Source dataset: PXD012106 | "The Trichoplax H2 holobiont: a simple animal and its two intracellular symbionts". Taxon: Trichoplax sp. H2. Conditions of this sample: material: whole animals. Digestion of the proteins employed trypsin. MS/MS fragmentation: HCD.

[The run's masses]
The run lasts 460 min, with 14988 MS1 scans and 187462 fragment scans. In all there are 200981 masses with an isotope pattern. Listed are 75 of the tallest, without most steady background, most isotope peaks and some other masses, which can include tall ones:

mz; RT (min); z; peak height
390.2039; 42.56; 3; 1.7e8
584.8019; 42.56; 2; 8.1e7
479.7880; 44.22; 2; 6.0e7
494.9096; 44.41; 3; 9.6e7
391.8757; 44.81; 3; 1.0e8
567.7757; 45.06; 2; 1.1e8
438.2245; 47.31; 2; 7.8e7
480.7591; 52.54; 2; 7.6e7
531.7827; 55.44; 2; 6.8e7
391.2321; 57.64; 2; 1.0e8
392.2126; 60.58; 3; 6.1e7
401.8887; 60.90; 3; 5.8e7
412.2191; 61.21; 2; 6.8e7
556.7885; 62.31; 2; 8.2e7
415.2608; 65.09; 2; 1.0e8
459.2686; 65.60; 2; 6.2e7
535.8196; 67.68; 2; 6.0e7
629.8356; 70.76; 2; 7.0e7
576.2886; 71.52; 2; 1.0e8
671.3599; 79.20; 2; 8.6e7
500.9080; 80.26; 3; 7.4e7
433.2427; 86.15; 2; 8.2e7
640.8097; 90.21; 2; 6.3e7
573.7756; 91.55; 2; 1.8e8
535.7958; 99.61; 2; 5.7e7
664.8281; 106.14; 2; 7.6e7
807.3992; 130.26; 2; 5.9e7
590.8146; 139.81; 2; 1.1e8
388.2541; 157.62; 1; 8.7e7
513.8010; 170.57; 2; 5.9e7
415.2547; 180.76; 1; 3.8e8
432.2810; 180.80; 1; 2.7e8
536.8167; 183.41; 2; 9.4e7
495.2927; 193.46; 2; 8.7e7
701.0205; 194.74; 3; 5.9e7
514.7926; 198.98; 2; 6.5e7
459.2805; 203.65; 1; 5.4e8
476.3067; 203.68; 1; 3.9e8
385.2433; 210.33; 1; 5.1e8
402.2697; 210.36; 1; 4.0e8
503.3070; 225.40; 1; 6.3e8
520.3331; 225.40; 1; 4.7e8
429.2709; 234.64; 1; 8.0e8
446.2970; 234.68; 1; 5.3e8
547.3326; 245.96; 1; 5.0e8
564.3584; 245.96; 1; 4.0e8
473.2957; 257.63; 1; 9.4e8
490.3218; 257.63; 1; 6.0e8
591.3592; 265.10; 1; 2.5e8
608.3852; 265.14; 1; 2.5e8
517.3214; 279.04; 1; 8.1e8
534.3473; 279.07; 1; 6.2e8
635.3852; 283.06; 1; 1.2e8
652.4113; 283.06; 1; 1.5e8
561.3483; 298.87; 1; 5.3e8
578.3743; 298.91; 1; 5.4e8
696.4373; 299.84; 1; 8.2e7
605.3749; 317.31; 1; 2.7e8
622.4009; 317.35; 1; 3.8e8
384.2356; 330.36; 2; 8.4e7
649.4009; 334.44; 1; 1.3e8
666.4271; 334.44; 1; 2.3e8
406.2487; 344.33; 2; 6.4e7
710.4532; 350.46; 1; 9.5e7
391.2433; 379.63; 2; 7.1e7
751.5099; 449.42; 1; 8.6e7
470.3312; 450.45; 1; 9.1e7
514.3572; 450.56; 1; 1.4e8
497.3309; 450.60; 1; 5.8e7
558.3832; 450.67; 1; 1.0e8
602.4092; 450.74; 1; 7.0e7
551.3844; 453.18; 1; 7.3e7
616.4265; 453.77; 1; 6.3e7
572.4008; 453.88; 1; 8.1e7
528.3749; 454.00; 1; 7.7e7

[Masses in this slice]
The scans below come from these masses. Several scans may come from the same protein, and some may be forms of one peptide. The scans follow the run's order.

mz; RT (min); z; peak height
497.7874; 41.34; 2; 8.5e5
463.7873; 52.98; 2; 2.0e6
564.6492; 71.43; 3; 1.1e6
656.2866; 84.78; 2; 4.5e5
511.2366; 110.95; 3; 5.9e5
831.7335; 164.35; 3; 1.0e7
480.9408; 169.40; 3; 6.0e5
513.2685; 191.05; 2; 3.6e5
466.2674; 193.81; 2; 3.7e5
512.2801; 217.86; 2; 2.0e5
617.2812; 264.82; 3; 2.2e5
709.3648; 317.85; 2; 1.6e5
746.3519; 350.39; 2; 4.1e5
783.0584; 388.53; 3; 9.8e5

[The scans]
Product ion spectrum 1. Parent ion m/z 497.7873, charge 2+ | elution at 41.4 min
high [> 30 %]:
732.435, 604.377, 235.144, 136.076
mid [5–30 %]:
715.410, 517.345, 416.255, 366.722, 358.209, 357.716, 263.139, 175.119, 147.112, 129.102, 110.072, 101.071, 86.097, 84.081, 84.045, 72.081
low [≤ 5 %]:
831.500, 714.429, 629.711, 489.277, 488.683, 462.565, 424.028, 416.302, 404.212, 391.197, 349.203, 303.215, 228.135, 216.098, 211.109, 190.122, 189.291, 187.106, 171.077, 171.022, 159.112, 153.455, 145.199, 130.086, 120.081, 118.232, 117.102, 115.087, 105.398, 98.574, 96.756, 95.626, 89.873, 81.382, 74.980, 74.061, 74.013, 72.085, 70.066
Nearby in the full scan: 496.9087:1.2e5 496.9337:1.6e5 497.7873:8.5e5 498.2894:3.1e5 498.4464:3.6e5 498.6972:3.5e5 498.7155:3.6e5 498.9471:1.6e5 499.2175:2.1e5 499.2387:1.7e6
Ranking:
#1 YVQSTLKR	0.99
Interpreted peaks: y(1)+ = 175.119; y(2)+ = 303.215; y(3)+ = 416.302; y(4)+ = 517.345; y(5)+ = 604.377; y(6)+ = 732.435; y(6)++ = 366.722; y(7)+ = 831.500; y(7)++ = 416.255; b(2)+ = 263.139; b(3)+ = 391.197; y(6)-H2O+ = 714.429; y(6)-NH3+ = 715.410; y(6)-H2O++ = 357.716; y(6)-NH3++ = 358.209; a(2)+ = 235.144; parent-NH3++ = 489.277; internal-QS = 216.098; internal-VQ = 228.135; V immonium = 72.081; T immonium = 74.061; Q-NH3 immonium = 84.045; K-NH3 immonium = 84.081; L/I immonium = 86.097; Q immonium = 101.071; Y immonium = 136.076

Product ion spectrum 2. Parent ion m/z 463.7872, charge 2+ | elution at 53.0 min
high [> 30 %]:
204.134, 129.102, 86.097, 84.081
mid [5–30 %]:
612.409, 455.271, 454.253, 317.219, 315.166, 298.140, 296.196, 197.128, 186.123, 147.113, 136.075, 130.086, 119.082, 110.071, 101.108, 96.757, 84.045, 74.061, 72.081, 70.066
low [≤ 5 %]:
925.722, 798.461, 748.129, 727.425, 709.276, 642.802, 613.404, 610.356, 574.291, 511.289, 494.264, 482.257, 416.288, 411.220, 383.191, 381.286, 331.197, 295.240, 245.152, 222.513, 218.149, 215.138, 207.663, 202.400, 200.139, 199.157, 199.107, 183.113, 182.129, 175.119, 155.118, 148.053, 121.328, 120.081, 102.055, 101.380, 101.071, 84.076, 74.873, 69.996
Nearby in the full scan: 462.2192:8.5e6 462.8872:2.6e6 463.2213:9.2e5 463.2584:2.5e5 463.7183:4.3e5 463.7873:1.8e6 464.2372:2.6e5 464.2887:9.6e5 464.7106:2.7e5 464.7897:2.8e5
Ranking:
#1 KADPVVLGK	0.99
Interpreted peaks: y(1)+ = 147.113; y(2)+ = 204.134; y(3)+ = 317.219; y(4)+ = 416.288; y(6)+ = 612.409; y(7)+ = 727.425; y(8)+ = 798.461; b(2)+ = 200.139; b(3)+ = 315.166; b(5)+ = 511.289; b(6)+ = 610.356; y(1)-H2O+ = 129.102; y(1)-NH3+ = 130.086; y(2)-H2O+ = 186.123; b(2)-H2O+ = 182.129; b(2)-NH3+ = 183.113; b(3)-NH3+ = 298.140; b(5)-NH3+ = 494.264; a(1)+ = 101.108; parent-NH3++ = 455.271; internal-PV = 197.128; internal-PVV = 296.196; internal-ADPV = 383.191; internal-DPVV = 411.220; P immonium = 70.066; V immonium = 72.081; K-NH3 immonium = 84.081; L/I immonium = 86.097

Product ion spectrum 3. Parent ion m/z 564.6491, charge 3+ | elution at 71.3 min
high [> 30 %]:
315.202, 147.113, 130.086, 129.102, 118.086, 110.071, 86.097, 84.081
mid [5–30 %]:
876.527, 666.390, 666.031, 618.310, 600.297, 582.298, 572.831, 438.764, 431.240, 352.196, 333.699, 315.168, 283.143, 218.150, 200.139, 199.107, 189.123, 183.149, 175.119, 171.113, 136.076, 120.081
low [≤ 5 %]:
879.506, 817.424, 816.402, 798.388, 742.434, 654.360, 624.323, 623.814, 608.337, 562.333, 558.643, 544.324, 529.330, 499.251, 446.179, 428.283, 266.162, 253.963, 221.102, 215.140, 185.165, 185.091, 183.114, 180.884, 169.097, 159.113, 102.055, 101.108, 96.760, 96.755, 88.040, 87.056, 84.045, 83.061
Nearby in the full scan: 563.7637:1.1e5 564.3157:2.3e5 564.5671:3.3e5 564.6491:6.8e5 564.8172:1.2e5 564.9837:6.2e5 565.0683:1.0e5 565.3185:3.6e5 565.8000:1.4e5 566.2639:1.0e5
Ranking:
#1 KADTTTPTPIHTIPAK	0.99
Interpreted peaks: y(1)+ = 147.113; y(2)+ = 218.150; y(3)+ = 315.202; y(4)+ = 428.283; y(5)+ = 529.330; y(6)+ = 666.390; y(6)++ = 333.699; y(8)+ = 876.527; y(8)++ = 438.764; b(2)+ = 200.139; b(3)+ = 315.168; b(6)+ = 618.310; b(8)+ = 816.402; b(11)++ = 582.298; y(1)-H2O+ = 129.102; y(1)-NH3+ = 130.086; b(2)-NH3+ = 183.114; b(5)-H2O+ = 499.251; b(6)-H2O+ = 600.297; b(8)-H2O+ = 798.388; b(12)-H2O++ = 623.814; b(12)-NH3++ = 624.323; a(1)+ = 101.108; parent-H2O+++ = 558.643; internal-PA = 169.097; internal-TP-CO = 171.113; internal-TP = 199.107; internal-TI = 215.140; internal-IHT = 352.196; internal-PIHTI = 562.333; K-NH3 immonium = 84.081; L/I immonium = 86.097; D immonium = 88.040; H immonium = 110.071

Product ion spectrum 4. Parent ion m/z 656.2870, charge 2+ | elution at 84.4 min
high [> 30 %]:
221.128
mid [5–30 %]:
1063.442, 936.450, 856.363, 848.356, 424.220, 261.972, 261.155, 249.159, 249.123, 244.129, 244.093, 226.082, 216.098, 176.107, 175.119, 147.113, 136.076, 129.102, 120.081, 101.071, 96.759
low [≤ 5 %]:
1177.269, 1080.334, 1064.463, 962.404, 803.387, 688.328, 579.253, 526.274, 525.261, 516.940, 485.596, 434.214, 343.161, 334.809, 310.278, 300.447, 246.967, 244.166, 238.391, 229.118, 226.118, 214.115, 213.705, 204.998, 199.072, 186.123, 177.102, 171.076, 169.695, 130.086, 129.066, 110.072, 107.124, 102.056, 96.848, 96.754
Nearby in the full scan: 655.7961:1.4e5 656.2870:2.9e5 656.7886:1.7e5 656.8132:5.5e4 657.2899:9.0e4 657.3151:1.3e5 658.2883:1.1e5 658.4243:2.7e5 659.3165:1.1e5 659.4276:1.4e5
Ranking:
#1 TFTNC[Carbamidomethyl]YTYNK	0.99
Interpreted peaks: y(1)+ = 147.113; y(2)+ = 261.155; y(3)+ = 424.220; y(4)+ = 525.261; y(5)+ = 688.328; y(6)+ = 848.356; y(7)+ = 962.404; y(8)+ = 1063.442; b(2)+ = 249.123; y(1)-H2O+ = 129.102; y(1)-NH3+ = 130.086; y(2)-NH3+ = 244.129; a(2)+ = 221.128; internal-TN = 216.098; F immonium = 120.081; Y immonium = 136.076

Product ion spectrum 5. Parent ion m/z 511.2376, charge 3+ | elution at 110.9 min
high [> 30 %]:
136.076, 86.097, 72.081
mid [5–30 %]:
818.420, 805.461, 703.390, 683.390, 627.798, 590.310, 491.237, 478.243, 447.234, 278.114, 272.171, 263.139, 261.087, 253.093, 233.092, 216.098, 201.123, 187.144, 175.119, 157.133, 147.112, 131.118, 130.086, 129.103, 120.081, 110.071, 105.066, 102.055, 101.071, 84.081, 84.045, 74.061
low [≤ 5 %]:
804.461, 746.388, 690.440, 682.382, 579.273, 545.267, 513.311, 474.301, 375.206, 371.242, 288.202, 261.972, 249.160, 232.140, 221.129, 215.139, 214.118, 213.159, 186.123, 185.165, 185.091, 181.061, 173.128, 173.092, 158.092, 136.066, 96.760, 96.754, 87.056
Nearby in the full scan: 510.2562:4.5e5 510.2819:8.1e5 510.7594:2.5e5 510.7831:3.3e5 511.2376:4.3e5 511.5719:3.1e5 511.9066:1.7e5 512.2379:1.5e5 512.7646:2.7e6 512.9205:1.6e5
Ranking:
#1 YNPSDHDIVNMAR	0.99
Interpreted peaks: y(1)+ = 175.119; y(4)+ = 491.237; y(5)+ = 590.310; y(6)+ = 703.390; y(7)+ = 818.420; y(8)++ = 478.243; y(10)++ = 579.273; y(11)++ = 627.798; b(2)+ = 278.114; y(1)-NH3+ = 158.092; b(2)-NH3+ = 261.087; internal-PS = 185.091; internal-IV-CO = 185.165; internal-VN-CO = 186.123; internal-IV = 213.159; internal-VN = 214.118; internal-DH = 253.093; V immonium = 72.081; L/I immonium = 86.097; N immonium = 87.056; H immonium = 110.071; Y immonium = 136.076

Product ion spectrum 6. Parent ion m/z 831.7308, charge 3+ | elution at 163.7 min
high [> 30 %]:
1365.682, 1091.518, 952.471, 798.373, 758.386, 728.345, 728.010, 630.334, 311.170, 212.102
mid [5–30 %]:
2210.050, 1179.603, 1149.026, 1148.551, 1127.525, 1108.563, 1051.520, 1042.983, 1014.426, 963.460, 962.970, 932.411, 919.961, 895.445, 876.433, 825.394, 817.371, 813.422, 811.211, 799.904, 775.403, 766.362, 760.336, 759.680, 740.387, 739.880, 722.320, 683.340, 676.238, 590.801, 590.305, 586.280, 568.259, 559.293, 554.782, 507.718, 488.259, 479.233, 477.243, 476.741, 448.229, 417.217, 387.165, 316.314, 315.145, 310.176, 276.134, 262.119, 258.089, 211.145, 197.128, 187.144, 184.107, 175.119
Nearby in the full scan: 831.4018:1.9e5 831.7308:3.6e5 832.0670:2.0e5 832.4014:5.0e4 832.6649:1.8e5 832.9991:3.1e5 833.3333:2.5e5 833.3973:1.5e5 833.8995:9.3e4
Ranking: not identified

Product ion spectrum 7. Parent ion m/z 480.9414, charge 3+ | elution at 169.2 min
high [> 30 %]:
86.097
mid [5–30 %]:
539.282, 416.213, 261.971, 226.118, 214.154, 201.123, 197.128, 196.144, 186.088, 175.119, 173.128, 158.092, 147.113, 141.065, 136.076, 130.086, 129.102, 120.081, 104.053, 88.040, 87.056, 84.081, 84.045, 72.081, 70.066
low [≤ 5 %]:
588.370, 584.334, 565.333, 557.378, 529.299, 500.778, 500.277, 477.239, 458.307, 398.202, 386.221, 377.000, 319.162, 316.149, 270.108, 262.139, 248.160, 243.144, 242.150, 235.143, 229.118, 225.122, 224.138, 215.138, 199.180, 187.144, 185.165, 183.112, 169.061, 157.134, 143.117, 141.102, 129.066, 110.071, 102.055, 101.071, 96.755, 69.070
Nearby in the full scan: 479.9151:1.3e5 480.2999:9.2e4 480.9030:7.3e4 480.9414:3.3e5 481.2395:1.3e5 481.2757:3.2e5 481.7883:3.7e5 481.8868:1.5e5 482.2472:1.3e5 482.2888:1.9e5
Ranking:
#1 QLSLDINKLPGDK	0.99
Interpreted peaks: y(1)+ = 147.113; y(2)+ = 262.139; y(3)+ = 319.162; y(4)+ = 416.213; y(5)+ = 529.299; y(7)++ = 386.221; y(9)++ = 500.277; b(2)+ = 242.150; y(1)-H2O+ = 129.102; y(1)-NH3+ = 130.086; y(4)-H2O+ = 398.202; b(2)-H2O+ = 224.138; b(2)-NH3+ = 225.122; b(5)-H2O+ = 539.282; a(1)+ = 101.071; a(2)+ = 214.154; internal-PGD = 270.108; internal-SLD = 316.149; P immonium = 70.066; Q-NH3 immonium = 84.045; K-NH3 immonium = 84.081; L/I immonium = 86.097; N immonium = 87.056; D immonium = 88.040; y(9)++ iso1 = 500.778

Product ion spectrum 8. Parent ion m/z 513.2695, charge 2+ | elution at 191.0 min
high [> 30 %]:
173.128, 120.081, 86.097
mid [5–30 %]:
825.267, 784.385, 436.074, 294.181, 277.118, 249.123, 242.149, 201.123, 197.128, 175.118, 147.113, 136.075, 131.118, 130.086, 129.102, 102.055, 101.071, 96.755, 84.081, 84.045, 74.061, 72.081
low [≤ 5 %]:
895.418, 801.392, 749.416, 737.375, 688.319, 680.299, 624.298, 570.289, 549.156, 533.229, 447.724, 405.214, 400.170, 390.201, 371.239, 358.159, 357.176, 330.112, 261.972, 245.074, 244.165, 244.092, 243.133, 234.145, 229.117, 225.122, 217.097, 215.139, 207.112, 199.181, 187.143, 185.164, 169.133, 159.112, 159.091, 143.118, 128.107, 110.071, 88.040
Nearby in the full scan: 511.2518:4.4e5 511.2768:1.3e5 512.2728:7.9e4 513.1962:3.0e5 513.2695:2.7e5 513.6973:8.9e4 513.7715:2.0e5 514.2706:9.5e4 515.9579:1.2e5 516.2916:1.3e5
Ranking:
#1 LQDVFEFK	0.98
Interpreted peaks: y(1)+ = 147.113; y(2)+ = 294.181; y(4)+ = 570.289; y(6)+ = 784.385; b(2)+ = 242.149; b(3)+ = 357.176; y(1)-H2O+ = 129.102; y(1)-NH3+ = 130.086; y(3)-H2O+ = 405.214; y(7)-NH3+ = 895.418; y(7)-H2O++ = 447.724; b(2)-NH3+ = 225.122; internal-QD = 244.092; internal-FE-CO = 249.123; internal-FE = 277.118; V immonium = 72.081; E-H2O immonium = 84.045; K-NH3 immonium = 84.081; L/I immonium = 86.097; D immonium = 88.040; Q immonium = 101.071; E immonium = 102.055; F immonium = 120.081

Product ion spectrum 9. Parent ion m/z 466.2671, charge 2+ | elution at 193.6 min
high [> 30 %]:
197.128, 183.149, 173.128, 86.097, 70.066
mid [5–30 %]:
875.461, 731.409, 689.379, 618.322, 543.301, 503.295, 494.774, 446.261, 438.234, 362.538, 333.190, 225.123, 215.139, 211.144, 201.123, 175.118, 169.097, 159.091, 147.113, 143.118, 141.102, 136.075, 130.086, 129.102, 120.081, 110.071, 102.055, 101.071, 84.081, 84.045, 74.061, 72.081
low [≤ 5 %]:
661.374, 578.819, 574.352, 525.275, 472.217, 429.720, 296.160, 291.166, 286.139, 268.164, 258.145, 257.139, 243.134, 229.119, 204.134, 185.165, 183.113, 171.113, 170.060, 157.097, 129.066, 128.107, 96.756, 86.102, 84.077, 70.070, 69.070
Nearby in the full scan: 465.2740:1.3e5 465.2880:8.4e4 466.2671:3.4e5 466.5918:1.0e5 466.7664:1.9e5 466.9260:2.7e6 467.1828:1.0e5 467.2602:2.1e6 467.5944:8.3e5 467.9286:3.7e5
Ranking:
#1 TVIDGLWK	0.99
Interpreted peaks: y(1)+ = 147.113; y(2)+ = 333.190; y(4)+ = 503.295; y(5)+ = 618.322; y(6)+ = 731.409; b(2)+ = 201.123; y(1)-H2O+ = 129.102; y(1)-NH3+ = 130.086; b(2)-H2O+ = 183.113; a(1)+ = 74.061; a(2)+ = 173.128; internal-GL-CO = 143.118; internal-GL = 171.113; internal-ID = 229.119; internal-IDG = 286.139; internal-DGLW = 472.217; V immonium = 72.081; K-NH3 immonium = 84.081; L/I immonium = 86.097; W immonium = 159.091
Probably mixed in: ELAPIWDKLGEK, charge 3, m/z 466.93; its peaks: b(2)+ = 243.134; y(4)+ = 446.261; y(5)+ = 574.352; y(6)+ = 689.379; y(7)+ = 875.461

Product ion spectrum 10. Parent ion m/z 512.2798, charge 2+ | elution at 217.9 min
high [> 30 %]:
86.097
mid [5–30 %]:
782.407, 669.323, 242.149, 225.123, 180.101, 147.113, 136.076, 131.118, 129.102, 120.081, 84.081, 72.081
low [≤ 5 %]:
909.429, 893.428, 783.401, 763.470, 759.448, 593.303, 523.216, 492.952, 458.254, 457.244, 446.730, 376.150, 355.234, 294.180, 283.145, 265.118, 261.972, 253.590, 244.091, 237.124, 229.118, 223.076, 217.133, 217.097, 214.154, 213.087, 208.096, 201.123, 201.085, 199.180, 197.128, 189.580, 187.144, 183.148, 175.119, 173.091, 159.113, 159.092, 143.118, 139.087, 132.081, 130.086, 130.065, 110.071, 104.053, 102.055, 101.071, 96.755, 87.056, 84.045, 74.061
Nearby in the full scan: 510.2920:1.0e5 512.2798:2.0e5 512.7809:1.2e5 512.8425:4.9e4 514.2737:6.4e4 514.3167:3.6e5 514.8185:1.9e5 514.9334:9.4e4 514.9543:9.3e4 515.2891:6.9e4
Ranking:
#1 LQLPDYFK	0.99
Interpreted peaks: y(1)+ = 147.113; y(2)+ = 294.180; y(3)+ = 457.244; y(5)+ = 669.323; y(6)+ = 782.407; b(2)+ = 242.149; b(3)+ = 355.234; y(1)-H2O+ = 129.102; y(1)-NH3+ = 130.086; y(7)-H2O++ = 446.730; b(2)-NH3+ = 225.123; a(2)+ = 214.154; internal-PD = 213.087; internal-PDY = 376.150; internal-PDYF = 523.216; Q-NH3 immonium = 84.045; K-NH3 immonium = 84.081; L/I immonium = 86.097; Q immonium = 101.071; F immonium = 120.081; Y immonium = 136.076

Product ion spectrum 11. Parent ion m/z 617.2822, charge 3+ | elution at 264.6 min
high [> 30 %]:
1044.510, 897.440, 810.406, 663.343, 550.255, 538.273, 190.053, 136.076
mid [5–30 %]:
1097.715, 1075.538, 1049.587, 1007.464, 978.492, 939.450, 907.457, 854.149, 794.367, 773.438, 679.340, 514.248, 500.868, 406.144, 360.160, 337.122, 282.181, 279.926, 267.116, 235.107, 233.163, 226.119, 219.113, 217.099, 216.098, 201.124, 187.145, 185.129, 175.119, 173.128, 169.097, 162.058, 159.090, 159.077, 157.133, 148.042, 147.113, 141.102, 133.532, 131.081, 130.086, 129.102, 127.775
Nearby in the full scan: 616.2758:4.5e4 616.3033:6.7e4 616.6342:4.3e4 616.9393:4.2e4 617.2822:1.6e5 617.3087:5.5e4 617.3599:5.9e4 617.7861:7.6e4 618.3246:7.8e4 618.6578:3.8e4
Ranking: no reliable match

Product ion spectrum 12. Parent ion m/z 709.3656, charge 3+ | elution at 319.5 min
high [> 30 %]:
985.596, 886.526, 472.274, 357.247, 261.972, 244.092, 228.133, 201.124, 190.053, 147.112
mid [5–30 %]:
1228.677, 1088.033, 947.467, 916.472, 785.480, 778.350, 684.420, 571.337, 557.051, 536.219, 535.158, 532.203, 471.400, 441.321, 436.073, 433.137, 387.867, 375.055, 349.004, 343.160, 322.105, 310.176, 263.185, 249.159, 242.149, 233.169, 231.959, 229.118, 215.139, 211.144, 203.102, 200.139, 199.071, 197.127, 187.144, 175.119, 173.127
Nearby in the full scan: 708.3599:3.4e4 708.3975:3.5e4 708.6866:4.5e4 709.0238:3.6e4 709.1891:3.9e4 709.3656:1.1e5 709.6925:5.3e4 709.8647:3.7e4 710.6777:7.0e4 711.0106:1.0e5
Ranking: unassigned

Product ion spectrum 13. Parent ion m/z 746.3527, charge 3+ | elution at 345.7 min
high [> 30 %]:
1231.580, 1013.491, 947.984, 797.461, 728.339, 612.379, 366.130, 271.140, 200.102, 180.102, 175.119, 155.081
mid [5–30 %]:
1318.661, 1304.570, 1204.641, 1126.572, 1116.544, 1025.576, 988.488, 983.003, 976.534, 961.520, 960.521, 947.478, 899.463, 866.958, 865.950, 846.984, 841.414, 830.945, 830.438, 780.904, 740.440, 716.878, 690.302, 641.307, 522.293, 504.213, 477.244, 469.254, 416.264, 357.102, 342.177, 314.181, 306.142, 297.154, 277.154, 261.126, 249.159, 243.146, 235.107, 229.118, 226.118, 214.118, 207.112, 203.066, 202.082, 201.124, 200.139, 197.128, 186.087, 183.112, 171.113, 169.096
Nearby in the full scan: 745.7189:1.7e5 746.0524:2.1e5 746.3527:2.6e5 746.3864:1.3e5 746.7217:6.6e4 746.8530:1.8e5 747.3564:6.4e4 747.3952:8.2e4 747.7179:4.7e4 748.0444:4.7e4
Ranking: not identified

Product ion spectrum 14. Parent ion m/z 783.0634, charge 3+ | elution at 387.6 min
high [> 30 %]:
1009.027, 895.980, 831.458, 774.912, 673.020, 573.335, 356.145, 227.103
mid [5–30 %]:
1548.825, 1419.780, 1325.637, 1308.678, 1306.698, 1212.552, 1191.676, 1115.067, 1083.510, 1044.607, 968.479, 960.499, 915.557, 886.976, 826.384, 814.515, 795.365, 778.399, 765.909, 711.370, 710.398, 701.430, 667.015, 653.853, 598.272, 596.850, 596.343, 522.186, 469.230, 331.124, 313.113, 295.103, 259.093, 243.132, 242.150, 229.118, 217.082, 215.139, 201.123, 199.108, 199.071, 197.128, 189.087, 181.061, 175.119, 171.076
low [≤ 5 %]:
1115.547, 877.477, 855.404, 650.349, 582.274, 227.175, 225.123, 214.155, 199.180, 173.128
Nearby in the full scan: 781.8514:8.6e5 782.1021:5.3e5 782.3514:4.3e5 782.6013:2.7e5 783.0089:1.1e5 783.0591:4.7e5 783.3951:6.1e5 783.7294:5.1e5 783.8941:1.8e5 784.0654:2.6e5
Ranking:
#1 ESNPEEIEIDFETLKPSTLR	0.99
Interpreted peaks: y(1)+ = 175.119; y(5)+ = 573.335; y(6)+ = 701.430; y(7)+ = 814.515; y(8)+ = 915.557; y(9)+ = 1044.607; y(10)+ = 1191.676; y(10)++ = 596.343; y(11)+ = 1306.698; y(11)++ = 653.853; y(12)+ = 1419.780; y(12)++ = 710.398; y(13)+ = 1548.825; y(13)++ = 774.912; y(14)++ = 831.458; y(15)++ = 895.980; y(16)++ = 960.499; y(17)++ = 1009.027; y(17)+++ = 673.020; b(2)+ = 217.082; b(3)+ = 331.124; y(13)-H2O++ = 765.909; y(15)-H2O++ = 886.976; b(2)-H2O+ = 199.071; b(3)-H2O+ = 313.113; a(2)+ = 189.087; internal-TL-H2O = 197.128; internal-PE-CO = 199.108; internal-ID-CO = 201.123; internal-TL = 215.139; internal-EI-H2O = 225.123; internal-PE = 227.103; internal-ID = 229.118; internal-EI = 243.132; internal-EE = 259.093; internal-PEE = 356.145; internal-PEEI = 469.230; internal-PEEIE = 598.272; y(10)++ iso1 = 596.850

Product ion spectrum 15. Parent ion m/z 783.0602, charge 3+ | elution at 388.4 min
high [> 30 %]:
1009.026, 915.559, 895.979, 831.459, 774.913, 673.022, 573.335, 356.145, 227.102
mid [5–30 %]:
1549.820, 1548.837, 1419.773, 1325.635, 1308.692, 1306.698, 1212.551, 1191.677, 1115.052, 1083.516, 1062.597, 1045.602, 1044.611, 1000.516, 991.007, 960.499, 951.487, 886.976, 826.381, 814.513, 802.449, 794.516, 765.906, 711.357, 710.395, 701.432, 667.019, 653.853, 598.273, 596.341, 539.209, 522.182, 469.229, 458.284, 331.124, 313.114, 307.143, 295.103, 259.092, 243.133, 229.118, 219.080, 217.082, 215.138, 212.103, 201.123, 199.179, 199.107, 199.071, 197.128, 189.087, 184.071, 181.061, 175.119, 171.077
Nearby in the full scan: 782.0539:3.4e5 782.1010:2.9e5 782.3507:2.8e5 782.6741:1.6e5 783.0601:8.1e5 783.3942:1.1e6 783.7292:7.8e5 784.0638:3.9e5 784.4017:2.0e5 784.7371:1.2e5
Same precursor as scan 14. Shared peaks include scan 14's y(12)++, y(13)+, y(13)++, y(14)++, y(15)++, y(16)++, y(17)++ and y(17)+++.
Ranking:
#1 ESNPEEIEIDFETLKPSTLR	0.99
Interpreted peaks: y(1)+ = 175.119; y(5)+ = 573.335; y(6)+ = 701.432; y(7)+ = 814.513; y(8)+ = 915.559; y(8)++ = 458.284; y(9)+ = 1044.611; y(10)+ = 1191.677; y(10)++ = 596.341; y(11)+ = 1306.698; y(11)++ = 653.853; y(12)+ = 1419.773; y(12)++ = 710.395; y(13)+ = 1548.837; y(13)++ = 774.913; y(14)++ = 831.459; y(15)++ = 895.979; y(16)++ = 960.499; y(17)++ = 1009.026; y(17)+++ = 673.022; b(2)+ = 217.082; b(3)+ = 331.124; y(13)-H2O++ = 765.906; y(15)-H2O++ = 886.976; y(16)-H2O++ = 951.487; y(17)-NH3++ = 1000.516; b(2)-H2O+ = 199.071; b(3)-H2O+ = 313.114; b(5)-H2O+ = 539.209; a(2)+ = 189.087; internal-TL-H2O = 197.128; internal-PE-CO = 199.107; internal-ID-CO = 201.123; internal-NP = 212.103; internal-TL = 215.138; internal-PE = 227.102; internal-ID = 229.118; internal-EI = 243.133; internal-EE = 259.092; internal-PEE = 356.145; internal-PEEI = 469.229; internal-PEEIE = 598.273; internal-PEEIEI = 711.357

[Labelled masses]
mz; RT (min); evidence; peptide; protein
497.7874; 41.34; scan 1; YVQSTLKR; Uncharacterized protein (B3RN78)
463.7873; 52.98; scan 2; KADPVVLGK; Uncharacterized protein (B3RN78)
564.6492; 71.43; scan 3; KADTTTPTPIHTIPAK; Uncharacterized protein (B3RN78)
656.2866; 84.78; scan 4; TFTNC[Carbamidomethyl]YTYNK; Uncharacterized protein (B3RN78)
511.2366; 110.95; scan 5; YNPSDHDIVNMAR; Uncharacterized protein (B3RN78)
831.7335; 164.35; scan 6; not assigned; -
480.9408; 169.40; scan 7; QLSLDINKLPGDK; Uncharacterized protein (B3RN78)
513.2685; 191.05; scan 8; LQDVFEFK; Uncharacterized protein (B3RN78)
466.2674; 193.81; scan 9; TVIDGLWK; Uncharacterized protein (B3RN78)
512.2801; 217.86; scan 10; LQLPDYFK; Uncharacterized protein (B3RN78)
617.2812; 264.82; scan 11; not assigned; -
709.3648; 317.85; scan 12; not assigned; -
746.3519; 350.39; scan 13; not assigned; -
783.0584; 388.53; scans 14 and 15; ESNPEEIEIDFETLKPSTLR; Uncharacterized protein (B3RN78)

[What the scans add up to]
- Scans 1, 2, 3, 4, 5, 7, 8, 9, 10, 14 and 15: 10 peptides of Uncharacterized protein (TRIADDRAFT_20501, B3RN78, Trichoplax adhaerens). These scans cover residues 12-19, 35-42, 75-84, 127-142, 230-242, 244-251, 318-330, 347-366, 371-378 and 386-394 of its 470 residues.